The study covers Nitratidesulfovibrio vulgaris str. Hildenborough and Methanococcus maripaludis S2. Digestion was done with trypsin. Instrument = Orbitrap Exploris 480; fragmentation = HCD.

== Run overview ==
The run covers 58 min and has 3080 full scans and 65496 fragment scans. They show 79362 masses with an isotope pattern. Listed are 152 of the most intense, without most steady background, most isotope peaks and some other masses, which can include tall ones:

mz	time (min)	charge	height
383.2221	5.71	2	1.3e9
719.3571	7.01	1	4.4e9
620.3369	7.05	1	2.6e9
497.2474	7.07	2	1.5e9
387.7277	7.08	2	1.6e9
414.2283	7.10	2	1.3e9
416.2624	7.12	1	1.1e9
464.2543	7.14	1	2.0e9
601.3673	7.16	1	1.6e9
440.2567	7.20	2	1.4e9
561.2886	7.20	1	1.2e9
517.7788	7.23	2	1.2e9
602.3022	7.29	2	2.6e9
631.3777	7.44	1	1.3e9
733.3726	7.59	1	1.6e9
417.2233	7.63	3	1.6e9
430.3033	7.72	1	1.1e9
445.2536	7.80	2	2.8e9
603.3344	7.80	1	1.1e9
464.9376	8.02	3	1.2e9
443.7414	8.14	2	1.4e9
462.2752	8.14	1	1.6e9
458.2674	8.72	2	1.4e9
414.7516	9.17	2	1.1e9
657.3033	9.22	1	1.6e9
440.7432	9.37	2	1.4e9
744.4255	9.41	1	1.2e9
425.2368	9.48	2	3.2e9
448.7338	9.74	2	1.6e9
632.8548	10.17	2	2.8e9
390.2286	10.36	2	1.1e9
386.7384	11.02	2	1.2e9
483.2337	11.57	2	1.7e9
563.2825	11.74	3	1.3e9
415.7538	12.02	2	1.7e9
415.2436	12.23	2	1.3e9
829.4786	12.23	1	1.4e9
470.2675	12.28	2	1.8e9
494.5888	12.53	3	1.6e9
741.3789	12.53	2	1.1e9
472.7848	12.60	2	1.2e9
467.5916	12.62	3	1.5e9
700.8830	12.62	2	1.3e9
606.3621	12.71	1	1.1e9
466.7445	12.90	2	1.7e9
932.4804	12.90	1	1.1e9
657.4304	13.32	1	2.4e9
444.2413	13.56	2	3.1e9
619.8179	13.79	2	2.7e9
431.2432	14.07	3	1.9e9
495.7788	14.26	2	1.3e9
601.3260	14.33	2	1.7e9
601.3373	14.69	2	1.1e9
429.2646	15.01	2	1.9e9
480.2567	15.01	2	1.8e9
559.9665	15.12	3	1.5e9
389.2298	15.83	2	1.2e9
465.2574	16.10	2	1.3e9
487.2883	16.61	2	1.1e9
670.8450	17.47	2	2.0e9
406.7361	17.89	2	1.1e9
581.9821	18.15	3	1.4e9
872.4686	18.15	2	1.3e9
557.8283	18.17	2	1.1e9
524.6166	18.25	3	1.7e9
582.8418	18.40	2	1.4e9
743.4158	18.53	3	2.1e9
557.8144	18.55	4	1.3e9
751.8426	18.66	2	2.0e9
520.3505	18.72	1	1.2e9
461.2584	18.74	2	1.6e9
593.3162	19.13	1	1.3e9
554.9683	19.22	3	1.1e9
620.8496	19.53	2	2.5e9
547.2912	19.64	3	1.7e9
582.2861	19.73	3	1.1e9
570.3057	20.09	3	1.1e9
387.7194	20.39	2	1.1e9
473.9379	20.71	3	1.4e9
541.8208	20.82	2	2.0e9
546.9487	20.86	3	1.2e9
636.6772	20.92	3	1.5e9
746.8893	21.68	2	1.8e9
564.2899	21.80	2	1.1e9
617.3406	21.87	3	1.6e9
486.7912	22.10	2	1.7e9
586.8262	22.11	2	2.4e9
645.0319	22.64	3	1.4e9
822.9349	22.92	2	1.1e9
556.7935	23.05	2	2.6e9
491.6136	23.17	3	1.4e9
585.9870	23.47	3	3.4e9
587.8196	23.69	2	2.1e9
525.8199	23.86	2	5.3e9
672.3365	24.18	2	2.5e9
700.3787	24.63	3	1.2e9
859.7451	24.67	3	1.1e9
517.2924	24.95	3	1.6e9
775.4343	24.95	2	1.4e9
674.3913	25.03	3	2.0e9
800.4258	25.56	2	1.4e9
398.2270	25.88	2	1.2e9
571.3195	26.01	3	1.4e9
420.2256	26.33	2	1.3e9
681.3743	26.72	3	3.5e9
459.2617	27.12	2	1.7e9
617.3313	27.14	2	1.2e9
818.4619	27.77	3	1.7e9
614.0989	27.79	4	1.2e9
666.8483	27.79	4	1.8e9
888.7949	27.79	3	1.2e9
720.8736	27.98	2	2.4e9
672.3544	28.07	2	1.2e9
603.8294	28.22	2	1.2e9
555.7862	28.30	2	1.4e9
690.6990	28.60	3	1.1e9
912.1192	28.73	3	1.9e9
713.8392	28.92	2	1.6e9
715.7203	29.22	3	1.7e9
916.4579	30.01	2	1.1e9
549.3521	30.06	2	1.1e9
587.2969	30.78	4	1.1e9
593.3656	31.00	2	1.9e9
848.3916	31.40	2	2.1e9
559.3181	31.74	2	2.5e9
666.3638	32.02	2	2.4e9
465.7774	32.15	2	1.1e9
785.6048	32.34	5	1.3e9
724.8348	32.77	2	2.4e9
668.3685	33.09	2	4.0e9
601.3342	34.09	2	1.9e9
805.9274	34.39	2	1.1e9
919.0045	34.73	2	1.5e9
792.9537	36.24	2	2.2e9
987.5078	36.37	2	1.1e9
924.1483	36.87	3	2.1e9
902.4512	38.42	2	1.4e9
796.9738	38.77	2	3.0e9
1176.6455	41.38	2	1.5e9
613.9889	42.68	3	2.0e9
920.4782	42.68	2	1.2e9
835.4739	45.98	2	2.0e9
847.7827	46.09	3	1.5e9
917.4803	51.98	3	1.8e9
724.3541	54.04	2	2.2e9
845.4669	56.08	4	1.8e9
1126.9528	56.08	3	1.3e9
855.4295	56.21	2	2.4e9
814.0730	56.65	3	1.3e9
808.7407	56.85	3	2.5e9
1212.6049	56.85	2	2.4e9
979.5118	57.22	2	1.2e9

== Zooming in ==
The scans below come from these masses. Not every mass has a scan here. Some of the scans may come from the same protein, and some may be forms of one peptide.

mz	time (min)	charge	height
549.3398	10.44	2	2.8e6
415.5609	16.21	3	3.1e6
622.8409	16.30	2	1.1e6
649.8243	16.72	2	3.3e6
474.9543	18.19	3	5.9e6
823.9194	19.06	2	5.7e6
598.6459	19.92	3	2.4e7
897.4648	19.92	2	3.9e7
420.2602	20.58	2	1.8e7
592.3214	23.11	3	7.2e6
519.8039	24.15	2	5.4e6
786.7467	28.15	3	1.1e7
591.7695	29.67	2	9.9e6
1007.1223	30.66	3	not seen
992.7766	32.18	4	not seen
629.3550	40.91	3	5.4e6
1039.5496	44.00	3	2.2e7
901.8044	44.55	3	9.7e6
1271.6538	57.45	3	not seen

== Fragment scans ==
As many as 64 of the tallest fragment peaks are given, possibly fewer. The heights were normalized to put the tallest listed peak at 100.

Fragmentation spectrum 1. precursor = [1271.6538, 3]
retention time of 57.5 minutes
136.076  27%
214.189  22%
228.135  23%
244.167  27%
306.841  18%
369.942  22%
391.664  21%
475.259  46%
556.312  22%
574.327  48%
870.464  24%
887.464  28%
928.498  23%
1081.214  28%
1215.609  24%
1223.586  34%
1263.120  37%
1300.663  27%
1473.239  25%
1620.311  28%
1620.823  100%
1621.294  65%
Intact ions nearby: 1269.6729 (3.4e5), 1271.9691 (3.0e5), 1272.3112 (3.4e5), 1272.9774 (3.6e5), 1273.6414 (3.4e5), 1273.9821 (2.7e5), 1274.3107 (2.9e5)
Peak labels: none
Suggested sequence: none found

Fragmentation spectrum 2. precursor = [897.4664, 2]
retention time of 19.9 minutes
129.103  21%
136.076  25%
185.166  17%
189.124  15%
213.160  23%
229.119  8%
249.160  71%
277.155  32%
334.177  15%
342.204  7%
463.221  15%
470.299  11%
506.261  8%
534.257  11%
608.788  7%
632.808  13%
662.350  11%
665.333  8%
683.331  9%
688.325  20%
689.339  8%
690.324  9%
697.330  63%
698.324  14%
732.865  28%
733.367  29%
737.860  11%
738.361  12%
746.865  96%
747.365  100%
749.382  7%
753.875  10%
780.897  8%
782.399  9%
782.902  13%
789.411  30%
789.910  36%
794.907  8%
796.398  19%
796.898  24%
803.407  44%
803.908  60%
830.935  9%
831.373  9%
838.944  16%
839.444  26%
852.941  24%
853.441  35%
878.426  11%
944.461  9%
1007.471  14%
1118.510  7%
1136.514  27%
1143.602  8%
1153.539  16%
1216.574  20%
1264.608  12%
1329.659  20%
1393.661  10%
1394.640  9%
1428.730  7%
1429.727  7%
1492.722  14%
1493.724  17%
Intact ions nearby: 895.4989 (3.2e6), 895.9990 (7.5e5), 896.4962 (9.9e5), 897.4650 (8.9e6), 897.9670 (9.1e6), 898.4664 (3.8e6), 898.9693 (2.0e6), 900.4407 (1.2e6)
Peak labels:
y2 +VA	189.124
b2 +LY	277.155
b3 +G	334.177
b4 +E	463.221
b5 +A	534.257
b6 +K	662.350
b7 +S	749.382
b8 +E	878.426
b9 +E	1007.471
b10 +E	1136.514
b11 +K	1264.608
b11²⁺	632.808
b12 +E	1393.661
b12²⁺	697.330
b13 +V	1492.722
b13²⁺	746.865
b14²⁺ +I	803.407
b15²⁺ +V	852.941
b10-H2O	1118.510
b12-H2O²⁺	688.325
b13-H2O²⁺	737.860
a2	249.160
a5	506.261
internal VI-CO	185.166
internal VI	213.160
internal EV	229.119
internal EVI	342.204
internal KEVI	470.299
Y immonium	136.076
b13-H2O²⁺ M+1	738.361
b13²⁺ M+1	747.365
b14²⁺ M+1	803.908
b15²⁺ M+1	853.441
b13 M+1	1493.724
Suggested sequence: LYGEAKSEEEKEVIVA, probability 99%
From: Putative arsenical pump-driving ATPase (arsA, Q6M0V5)

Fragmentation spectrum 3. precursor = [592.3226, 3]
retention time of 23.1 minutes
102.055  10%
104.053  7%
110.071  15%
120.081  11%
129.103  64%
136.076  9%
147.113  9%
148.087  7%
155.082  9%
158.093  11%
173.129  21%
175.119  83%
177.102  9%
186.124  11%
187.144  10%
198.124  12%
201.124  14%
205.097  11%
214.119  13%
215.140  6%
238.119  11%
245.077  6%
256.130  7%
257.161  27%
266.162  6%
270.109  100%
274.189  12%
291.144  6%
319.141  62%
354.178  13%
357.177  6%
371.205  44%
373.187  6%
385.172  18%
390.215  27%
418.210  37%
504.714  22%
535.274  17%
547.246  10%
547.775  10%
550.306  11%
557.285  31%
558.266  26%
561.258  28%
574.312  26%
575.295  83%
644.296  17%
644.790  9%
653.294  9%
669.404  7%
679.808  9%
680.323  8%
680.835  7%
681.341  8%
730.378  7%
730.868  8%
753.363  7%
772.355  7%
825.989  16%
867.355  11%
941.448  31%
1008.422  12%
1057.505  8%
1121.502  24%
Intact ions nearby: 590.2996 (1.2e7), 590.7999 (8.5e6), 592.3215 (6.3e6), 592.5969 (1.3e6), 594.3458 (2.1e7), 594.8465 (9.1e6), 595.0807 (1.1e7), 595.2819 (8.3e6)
Peak labels: none
Suggested sequence: none found

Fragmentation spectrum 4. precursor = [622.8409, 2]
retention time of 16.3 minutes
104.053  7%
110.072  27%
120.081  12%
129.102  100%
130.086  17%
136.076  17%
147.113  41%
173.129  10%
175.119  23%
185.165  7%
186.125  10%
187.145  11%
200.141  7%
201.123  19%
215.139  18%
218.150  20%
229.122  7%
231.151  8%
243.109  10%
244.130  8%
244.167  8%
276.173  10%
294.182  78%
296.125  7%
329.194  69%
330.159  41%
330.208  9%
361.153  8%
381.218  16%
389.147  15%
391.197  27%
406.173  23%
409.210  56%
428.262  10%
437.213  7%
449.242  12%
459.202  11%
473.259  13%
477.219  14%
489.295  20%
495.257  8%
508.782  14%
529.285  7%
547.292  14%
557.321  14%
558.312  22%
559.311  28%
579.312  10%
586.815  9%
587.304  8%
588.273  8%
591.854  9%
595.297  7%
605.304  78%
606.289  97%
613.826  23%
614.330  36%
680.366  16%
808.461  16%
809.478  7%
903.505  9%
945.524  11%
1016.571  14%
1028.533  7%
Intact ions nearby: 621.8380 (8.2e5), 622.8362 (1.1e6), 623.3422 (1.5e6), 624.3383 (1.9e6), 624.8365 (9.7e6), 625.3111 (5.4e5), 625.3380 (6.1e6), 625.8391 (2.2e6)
Peak labels:
y1 +K	147.113
y2 +A	218.150
y6	680.366
y7 +K	808.461
y8 +H	945.524
y8²⁺	473.259
y9 +A	1016.571
y9²⁺	508.782
b2 +DI	229.122
b4 +AH	437.213
y1-H2O	129.102
y1-NH3	130.086
y2-H2O	200.141
b5-H2O	547.292
a2	201.123
precursor-H2O²⁺	613.826
precursor-NH3²⁺	614.330
H immonium	110.072
Y immonium	136.076
Suggested sequence: DIAHKLYGEAK, probability 99%
From: Putative arsenical pump-driving ATPase (arsA, Q6M0V5)

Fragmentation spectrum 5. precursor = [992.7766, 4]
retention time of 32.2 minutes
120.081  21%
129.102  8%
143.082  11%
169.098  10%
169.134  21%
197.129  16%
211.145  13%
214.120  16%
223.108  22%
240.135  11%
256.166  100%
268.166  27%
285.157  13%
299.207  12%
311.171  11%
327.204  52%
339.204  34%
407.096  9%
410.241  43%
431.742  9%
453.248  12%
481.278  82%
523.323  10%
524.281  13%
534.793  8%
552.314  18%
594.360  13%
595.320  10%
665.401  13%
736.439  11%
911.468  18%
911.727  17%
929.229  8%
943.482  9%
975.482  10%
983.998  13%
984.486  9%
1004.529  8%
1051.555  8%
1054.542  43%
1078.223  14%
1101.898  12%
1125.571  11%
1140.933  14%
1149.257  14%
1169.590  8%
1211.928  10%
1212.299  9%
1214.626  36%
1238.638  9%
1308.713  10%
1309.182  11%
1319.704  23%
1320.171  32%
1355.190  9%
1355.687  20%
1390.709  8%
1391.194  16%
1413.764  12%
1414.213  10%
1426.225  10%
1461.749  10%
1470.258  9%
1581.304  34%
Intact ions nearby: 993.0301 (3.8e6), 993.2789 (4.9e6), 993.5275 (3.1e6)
Peak labels: none
Suggested sequence: no reliable match

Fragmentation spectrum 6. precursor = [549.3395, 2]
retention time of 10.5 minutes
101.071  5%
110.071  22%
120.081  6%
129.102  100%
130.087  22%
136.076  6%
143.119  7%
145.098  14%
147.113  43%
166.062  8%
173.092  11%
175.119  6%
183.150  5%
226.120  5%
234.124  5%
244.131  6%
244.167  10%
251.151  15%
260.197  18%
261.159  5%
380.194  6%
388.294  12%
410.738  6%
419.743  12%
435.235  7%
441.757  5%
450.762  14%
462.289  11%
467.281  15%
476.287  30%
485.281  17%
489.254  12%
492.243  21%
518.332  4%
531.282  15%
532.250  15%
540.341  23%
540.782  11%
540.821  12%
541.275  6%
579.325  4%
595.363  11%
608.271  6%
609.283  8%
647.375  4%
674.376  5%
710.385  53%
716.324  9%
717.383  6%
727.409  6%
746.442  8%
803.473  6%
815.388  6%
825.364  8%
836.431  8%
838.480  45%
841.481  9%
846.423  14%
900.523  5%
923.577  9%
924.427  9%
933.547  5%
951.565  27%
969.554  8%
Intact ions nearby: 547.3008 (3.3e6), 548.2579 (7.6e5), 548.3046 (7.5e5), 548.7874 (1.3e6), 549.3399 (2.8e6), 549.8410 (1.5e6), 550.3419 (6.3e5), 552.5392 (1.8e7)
Peak labels: none
Suggested sequence: unknown

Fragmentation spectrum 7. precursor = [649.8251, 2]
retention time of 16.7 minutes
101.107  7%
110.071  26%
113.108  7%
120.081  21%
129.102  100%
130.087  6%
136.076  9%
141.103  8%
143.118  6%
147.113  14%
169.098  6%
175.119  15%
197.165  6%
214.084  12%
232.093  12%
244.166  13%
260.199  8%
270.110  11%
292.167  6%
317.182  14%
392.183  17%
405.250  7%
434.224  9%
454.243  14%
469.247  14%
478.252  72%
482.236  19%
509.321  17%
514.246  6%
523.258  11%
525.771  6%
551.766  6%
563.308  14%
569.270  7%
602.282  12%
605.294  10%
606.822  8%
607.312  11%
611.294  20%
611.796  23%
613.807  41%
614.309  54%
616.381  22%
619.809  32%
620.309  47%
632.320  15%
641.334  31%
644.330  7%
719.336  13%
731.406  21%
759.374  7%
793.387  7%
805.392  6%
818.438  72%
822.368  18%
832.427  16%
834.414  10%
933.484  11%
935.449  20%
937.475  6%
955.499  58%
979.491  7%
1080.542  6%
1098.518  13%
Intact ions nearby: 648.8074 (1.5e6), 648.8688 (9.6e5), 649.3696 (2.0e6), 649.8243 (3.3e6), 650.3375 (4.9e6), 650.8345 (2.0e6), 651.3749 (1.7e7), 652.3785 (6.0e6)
Peak labels: none
Suggested sequence: no peptide assigned

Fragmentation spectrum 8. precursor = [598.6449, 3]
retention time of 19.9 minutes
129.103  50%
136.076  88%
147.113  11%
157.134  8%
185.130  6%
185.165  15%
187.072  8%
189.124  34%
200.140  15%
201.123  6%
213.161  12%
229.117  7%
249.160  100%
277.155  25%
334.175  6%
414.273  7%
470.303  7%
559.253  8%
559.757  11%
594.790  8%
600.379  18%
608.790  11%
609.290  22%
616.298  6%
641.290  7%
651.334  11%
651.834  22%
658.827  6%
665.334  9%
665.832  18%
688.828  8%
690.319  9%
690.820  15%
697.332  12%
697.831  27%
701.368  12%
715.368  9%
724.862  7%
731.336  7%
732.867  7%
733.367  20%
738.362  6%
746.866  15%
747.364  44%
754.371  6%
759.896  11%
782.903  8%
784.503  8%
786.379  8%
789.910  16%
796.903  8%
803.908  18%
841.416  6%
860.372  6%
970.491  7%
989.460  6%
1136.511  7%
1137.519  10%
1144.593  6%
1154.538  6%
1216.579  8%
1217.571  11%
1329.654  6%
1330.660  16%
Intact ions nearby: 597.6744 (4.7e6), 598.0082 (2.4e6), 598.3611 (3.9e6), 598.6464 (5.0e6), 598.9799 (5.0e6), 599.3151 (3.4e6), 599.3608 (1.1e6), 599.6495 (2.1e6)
The same neutral mass as scan 2, in a different charge state and at about the same time. Recurring here: that scan's b2, b3, b10, b12²⁺, b13²⁺ and y2.
Peak labels:
y2 +VA	189.124
b2 +LY	277.155
b3 +G	334.175
b10	1136.511
b12²⁺ +KE	697.332
b13²⁺ +V	746.866
b9-H2O	989.460
b10-H2O²⁺	559.757
b12-NH3²⁺	688.828
b13-NH3²⁺	738.362
a2	249.160
Y immonium	136.076
b10 M+1	1137.519
Suggested sequence: LYGEAKSEEEKEVIVA, probability 90%
From: Putative arsenical pump-driving ATPase (arsA, Q6M0V5)

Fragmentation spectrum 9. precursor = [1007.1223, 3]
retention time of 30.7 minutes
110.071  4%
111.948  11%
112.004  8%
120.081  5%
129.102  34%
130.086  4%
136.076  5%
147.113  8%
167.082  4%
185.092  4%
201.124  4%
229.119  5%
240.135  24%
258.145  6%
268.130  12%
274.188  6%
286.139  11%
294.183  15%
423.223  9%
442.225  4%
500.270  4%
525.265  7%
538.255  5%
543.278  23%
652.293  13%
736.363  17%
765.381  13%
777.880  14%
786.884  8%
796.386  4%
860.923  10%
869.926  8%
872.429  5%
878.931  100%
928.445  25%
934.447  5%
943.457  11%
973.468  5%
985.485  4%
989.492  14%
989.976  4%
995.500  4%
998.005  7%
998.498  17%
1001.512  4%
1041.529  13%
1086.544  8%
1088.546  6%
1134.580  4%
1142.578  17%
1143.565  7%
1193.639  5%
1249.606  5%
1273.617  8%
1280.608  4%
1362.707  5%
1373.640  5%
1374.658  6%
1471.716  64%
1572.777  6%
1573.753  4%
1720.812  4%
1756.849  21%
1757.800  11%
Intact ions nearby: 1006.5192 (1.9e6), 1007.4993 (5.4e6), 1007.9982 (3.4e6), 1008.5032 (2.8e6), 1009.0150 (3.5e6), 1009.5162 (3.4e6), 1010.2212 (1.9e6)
Peak labels: none
Suggested sequence: not identified
Seems to contain ions of: KEPSTPTMTIYLNDEFK, charge 2, m/z 1007.50; its peaks: y1 147.113, b2 258.145, y2 294.183, y3 423.223, b5 543.278, y5 652.293, y6 765.381, y7 928.445, b9 973.468, y8 1041.529, b10 1086.544, y9 1142.578, b11 1249.606, y10 1273.617, y11 1374.658, y12 1471.716, b15 1720.812, y15 1756.849

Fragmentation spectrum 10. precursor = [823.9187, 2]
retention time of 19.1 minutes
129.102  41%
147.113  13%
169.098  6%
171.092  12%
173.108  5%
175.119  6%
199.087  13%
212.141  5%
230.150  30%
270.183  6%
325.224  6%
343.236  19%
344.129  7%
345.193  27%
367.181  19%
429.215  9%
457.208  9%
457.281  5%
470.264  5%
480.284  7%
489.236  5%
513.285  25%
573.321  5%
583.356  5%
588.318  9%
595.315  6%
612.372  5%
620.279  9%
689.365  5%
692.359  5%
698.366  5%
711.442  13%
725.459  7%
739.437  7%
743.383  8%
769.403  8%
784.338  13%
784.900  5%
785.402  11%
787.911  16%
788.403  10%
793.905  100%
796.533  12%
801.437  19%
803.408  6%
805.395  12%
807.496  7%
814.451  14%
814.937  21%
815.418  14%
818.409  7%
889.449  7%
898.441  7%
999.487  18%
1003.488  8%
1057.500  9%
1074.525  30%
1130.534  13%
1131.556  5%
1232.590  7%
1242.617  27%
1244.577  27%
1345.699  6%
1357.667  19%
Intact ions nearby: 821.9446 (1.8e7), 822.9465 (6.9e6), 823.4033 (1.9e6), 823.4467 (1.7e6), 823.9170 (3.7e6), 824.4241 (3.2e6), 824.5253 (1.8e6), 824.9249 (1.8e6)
Peak labels: none
Suggested sequence: no peptide assigned

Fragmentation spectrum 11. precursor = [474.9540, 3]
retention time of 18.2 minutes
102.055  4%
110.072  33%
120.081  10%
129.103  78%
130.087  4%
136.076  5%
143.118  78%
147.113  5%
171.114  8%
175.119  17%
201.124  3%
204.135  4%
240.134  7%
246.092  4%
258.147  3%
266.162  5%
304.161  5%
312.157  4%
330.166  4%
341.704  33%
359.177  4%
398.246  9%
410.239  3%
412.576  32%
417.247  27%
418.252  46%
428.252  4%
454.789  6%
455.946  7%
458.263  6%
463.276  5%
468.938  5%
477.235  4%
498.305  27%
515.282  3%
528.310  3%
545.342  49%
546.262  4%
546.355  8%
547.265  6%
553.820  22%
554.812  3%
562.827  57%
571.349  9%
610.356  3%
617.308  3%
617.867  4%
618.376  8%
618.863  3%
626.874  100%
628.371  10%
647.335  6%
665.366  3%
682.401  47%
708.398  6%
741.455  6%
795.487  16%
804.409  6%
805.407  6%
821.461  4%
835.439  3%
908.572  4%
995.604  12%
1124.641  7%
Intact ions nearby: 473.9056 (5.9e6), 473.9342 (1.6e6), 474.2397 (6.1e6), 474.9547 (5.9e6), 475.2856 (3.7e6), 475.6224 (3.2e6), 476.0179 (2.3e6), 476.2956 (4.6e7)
Peak labels: none
Suggested sequence: none found

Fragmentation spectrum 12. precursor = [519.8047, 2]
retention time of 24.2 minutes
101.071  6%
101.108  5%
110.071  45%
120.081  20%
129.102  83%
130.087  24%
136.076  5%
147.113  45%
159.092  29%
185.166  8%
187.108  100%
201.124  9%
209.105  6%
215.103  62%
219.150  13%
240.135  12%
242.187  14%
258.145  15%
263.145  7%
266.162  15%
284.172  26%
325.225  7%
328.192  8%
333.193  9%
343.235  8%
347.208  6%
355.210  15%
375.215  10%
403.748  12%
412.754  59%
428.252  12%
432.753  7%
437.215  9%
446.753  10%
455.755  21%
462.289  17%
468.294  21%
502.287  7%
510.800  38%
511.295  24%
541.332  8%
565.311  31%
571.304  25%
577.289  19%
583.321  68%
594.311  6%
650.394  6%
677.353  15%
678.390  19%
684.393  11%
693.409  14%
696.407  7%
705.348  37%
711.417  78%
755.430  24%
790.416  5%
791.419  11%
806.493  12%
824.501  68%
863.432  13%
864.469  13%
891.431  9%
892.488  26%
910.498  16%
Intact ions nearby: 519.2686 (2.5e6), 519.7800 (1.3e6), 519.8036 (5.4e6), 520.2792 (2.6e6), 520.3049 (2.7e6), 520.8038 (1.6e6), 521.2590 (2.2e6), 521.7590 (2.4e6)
Peak labels:
y1 +K	147.113
y2 +H	284.172
y3 +A	355.210
y4 +I	468.294
y5 +D	583.321
y6 +K	711.417
y7 +L	824.501
y7²⁺	412.754
y8²⁺ +V	462.289
b2 +DV	215.103
b5 +LKD	571.304
b6 +I	684.393
b7 +A	755.430
b8 +H	892.488
b8²⁺	446.753
y1-H2O	129.102
y1-NH3	130.087
y2-H2O	266.162
y5-H2O	565.311
y6-H2O	693.409
y6-H2O²⁺	347.208
y7-H2O	806.493
y7-H2O²⁺	403.748
a2	187.108
precursor-H2O²⁺	510.800
internal AH	209.105
internal LK	242.187
internal KDIA	428.252
internal DIAH	437.215
K immonium	101.108
H immonium	110.071
Suggested sequence: DVLKDIAHK, probability 99%
From: Putative arsenical pump-driving ATPase (arsA, Q6M0V5)

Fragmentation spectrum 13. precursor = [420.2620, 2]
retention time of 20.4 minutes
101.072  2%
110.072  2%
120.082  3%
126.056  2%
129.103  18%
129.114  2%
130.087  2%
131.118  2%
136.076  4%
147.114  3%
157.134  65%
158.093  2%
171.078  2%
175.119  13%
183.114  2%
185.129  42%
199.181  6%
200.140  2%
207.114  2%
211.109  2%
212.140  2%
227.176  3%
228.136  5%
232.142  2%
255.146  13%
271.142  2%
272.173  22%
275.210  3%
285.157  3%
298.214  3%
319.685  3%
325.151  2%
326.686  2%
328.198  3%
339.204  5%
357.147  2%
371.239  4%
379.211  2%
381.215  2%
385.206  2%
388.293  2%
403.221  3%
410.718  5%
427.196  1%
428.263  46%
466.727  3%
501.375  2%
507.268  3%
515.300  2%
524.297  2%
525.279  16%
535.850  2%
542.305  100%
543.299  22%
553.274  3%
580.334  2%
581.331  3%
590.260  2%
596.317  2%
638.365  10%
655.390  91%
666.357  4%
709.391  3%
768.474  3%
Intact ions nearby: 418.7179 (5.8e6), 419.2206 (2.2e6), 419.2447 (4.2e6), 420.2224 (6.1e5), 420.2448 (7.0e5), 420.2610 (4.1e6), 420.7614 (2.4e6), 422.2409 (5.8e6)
Peak labels:
y1 +R	175.119
y2 +G	232.142
y6	542.305
y7 +L	655.390
y7²⁺	328.198
y8 +L	768.474
b2 +AL	185.129
b3 +L	298.214
y1-NH3	158.093
y6-NH3	525.279
y7-NH3	638.365
y7-NH3²⁺	319.685
a2	157.134
internal LL-CO	199.181
internal LL	227.176
R immonium	129.114
Suggested sequence: ALLAAAPGR, probability 55%
From: Glutathione import ATP-binding protein GsiA (Dvul_0110, A0A0H3A4B2, Nitratidesulfovibrio vulgaris), if the peptide is right

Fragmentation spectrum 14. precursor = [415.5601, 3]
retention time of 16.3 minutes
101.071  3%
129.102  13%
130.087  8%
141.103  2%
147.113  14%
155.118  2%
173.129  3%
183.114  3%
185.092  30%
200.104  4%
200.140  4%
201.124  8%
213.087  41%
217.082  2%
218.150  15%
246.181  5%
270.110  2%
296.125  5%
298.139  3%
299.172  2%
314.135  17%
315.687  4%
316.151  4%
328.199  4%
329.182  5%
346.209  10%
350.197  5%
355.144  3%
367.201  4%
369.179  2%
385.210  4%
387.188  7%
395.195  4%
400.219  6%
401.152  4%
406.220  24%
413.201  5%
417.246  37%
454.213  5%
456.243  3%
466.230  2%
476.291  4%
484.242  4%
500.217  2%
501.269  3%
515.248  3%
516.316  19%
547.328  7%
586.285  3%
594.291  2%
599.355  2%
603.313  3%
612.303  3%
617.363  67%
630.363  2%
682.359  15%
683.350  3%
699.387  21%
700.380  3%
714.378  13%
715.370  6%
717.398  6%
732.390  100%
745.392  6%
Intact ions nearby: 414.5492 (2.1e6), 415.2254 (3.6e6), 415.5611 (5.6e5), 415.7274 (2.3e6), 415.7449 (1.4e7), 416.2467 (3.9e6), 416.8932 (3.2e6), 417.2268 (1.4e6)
Peak labels:
y1 +K	147.113
y2 +A	218.150
y1-H2O	129.102
y1-NH3	130.087
y2-H2O	200.140
y3-H2O	329.182
y4-NH3	387.188
a2	201.124
Suggested sequence: DIAHKLYGEAK, probability 60%
From: Putative arsenical pump-driving ATPase (arsA, Q6M0V5), if the peptide is right

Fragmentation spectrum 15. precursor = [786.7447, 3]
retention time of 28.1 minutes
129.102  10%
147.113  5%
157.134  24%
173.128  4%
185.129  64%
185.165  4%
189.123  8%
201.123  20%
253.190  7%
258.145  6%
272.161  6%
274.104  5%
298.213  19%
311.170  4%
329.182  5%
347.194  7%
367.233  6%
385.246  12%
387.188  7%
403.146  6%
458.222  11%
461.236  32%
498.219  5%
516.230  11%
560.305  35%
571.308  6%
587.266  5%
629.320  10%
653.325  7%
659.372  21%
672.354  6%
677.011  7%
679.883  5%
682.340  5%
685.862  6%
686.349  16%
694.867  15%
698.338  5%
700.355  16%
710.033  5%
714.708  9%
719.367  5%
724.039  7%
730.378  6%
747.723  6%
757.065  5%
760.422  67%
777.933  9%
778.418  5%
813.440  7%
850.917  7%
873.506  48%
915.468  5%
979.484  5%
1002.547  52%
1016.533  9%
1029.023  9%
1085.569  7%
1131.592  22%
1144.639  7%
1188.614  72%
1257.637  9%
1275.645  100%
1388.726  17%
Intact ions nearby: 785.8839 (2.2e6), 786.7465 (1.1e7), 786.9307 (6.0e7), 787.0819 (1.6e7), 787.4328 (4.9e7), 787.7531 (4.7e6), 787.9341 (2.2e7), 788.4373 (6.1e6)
Compared with scan 2, the neutral mass is about 564.29 Da heavier. The peaks in common include that scan's y2. Shifted by that mass, divided by the ion's charge: that scan's b12²⁺ to 979.484 (b17²⁺ here), b13²⁺ to 1029.023 (b18²⁺ here), b14²⁺ to 1085.569 (b19²⁺ here).
Peak labels:
y2 +VA	189.123
b15²⁺	850.917
b17²⁺ +KE	979.484
b18²⁺ +V	1029.023
b19²⁺ +I	1085.569
a2	201.123
a3	272.161
Suggested sequence: DIAHKLYGEAKSEEEKEVIVA, probability 60%
From: Putative arsenical pump-driving ATPase (arsA, Q6M0V5), if the peptide is right
Probable second peptide in the scan: LALSGEEITVVNAEK, charge 2, m/z 786.93; its peaks: y1 147.113, b2 185.129, b3 298.213, y3 347.194, b4 385.246, y4 461.236, y5 560.305, b7 700.355, y7 760.422, b8 813.440, y8 873.506, y10 1131.592, y11 1188.614

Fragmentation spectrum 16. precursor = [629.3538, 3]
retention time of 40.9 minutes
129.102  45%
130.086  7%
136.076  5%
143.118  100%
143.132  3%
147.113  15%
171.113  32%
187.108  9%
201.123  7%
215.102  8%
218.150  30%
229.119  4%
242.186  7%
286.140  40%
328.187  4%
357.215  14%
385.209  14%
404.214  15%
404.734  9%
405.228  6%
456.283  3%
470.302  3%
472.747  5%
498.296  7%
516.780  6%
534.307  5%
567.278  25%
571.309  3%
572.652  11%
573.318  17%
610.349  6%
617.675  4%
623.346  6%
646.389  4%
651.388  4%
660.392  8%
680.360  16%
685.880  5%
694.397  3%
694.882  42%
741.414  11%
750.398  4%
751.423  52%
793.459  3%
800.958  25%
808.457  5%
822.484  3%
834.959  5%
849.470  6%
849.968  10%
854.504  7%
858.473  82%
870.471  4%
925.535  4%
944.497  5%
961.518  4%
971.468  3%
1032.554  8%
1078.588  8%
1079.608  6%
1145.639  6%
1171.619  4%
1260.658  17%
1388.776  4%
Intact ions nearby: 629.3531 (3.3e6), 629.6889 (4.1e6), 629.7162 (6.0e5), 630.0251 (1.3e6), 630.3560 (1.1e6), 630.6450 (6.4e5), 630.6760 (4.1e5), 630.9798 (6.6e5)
Against scan 4, this peptide measures about 641.37 Da heavier. Recurring here: that scan's y1, y2, y6 and y7. Moved by the same mass: scan 4's b4 to 1078.588 (b10 here).
Peak labels:
y1 +K	147.113
y2 +A	218.150
y4 +GE	404.214
y5 +Y	567.278
y6 +L	680.360
y7 +K	808.457
y7²⁺	404.734
y8 +H(ox)	961.518
y9 +A	1032.554
y9²⁺	516.780
y10 +I	1145.639
y10²⁺	573.318
y11 +D	1260.658
y12²⁺ +K	694.882
y13²⁺ +L	751.423
y14²⁺ +V	800.958
y14³⁺	534.307
y15²⁺ +D	858.473
y15³⁺	572.652
y16³⁺ +L	610.349
b2 +GL	171.113
b3 +D	286.140
b4 +V	385.209
b5 +L	498.296
b7 +KD	741.414
b8 +I	854.504
b9 +A	925.535
b10 +H(ox)	1078.588
b12²⁺ +KL	660.392
b15²⁺ +YGE	834.959
b16²⁺ +A	870.471
y1-H2O	129.102
y1-NH3	130.086
y2-NH3	201.123
y8-NH3	944.497
y8-NH3²⁺	472.747
y12-H2O²⁺	685.880
y15-H2O²⁺	849.470
y15-NH3²⁺	849.968
b12-H2O²⁺	651.388
a2	143.118
a4	357.215
precursor-H2O³⁺	623.346
internal DV-CO	187.108
internal DV	215.102
internal LD	229.119
internal LK	242.186
internal LDV	328.187
internal DVLK	456.283
Y immonium	136.076
Suggested sequence: GLDVLKDIAH(ox)KLYGEAK, probability 90%
From: Putative arsenical pump-driving ATPase (arsA, Q6M0V5)

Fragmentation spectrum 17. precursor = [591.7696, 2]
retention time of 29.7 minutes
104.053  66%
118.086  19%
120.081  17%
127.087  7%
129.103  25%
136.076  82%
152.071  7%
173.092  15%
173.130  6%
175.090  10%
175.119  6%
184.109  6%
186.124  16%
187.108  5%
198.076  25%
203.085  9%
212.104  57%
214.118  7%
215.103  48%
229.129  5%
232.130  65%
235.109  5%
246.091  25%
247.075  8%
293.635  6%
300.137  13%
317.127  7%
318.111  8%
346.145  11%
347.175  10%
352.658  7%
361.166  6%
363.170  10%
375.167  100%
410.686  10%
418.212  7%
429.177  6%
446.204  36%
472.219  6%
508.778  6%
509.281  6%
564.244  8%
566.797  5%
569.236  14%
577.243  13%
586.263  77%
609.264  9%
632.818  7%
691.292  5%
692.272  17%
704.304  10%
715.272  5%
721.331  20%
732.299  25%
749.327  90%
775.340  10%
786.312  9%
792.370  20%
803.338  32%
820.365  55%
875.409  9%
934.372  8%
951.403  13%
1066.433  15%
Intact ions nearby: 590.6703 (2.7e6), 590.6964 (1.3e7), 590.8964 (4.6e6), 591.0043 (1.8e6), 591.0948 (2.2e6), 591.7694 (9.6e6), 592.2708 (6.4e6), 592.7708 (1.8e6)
Peak labels: none
Suggested sequence: none found

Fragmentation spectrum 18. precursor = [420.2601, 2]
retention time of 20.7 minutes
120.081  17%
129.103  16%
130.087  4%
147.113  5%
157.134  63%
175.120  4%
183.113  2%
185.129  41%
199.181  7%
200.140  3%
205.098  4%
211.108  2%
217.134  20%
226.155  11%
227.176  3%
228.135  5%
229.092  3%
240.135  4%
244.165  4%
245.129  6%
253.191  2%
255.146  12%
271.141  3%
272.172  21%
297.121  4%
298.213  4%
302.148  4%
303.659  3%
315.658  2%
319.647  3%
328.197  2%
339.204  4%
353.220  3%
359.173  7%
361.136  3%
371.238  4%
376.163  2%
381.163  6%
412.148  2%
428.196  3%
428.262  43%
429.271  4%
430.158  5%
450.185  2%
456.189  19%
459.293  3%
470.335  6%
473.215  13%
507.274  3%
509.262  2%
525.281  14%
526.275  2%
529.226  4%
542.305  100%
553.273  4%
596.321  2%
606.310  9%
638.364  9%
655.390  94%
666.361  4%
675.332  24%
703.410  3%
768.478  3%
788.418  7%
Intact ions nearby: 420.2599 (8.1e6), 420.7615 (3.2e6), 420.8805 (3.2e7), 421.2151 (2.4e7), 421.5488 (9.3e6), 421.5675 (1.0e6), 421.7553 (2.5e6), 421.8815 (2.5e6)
Peak labels:
y1 +R	175.120
y6	542.305
y7 +L	655.390
y7²⁺	328.197
y8 +L	768.478
b2 +AL	185.129
b3 +L	298.213
y6-NH3	525.281
y7-NH3	638.364
a2	157.134
internal LL-CO	199.181
internal LL	227.176
internal AAP	240.135
Suggested sequence: ALLAAAPGR, probability 25%
From: Glutathione import ATP-binding protein GsiA (Dvul_0110, A0A0H3A4B2, Nitratidesulfovibrio vulgaris), if the peptide is right

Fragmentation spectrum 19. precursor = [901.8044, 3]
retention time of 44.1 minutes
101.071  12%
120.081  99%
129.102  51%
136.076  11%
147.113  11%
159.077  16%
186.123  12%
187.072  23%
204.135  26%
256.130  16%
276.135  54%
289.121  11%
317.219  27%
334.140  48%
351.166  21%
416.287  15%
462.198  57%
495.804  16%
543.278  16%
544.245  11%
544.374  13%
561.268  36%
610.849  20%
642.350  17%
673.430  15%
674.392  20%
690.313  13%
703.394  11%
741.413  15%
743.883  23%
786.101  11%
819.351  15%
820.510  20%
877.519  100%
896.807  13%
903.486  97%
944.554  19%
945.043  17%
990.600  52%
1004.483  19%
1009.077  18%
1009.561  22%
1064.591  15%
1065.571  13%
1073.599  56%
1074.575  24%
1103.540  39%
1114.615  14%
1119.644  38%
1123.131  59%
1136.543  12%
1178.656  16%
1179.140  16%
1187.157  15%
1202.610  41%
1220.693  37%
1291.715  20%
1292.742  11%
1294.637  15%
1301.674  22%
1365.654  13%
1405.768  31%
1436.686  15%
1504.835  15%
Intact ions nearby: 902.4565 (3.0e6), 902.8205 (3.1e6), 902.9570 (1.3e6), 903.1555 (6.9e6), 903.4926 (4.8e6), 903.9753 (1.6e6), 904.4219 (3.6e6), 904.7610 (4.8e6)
Peak labels: none
Suggested sequence: none found

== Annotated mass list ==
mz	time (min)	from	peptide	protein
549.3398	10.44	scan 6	unknown	-
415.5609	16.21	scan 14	DIAHKLYGEAK (uncertain)	arsA, if the peptide is right
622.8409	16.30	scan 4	DIAHKLYGEAK	arsA
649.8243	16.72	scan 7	unknown	-
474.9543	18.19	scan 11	unknown	-
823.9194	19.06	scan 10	unknown	-
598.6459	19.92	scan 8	LYGEAKSEEEKEVIVA	arsA
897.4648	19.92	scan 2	LYGEAKSEEEKEVIVA	arsA
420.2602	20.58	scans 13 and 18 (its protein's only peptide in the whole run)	ALLAAAPGR (uncertain)	Glutathione import ATP-binding protein GsiA (A0A0H3A4B2), if the peptide is right (rests on one peptide)
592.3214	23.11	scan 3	unknown	-
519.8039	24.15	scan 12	DVLKDIAHK	arsA
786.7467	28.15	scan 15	DIAHKLYGEAKSEEEKEVIVA (uncertain)	arsA, if the peptide is right
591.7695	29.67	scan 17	unknown	-
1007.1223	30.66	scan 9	unknown	-
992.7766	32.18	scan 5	unknown	-
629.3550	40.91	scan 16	GLDVLKDIAH(ox)KLYGEAK	arsA
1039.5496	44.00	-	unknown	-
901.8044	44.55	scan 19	unknown	-
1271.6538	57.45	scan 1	unknown	-

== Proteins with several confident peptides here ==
- Scans 2, 4, 8, 12 and 16: 4 peptides of Putative arsenical pump-driving ATPase (arsA, Q6M0V5). These scans cover residues 319-345 of its 345 residues. Scans 14 and 15 may belong here too.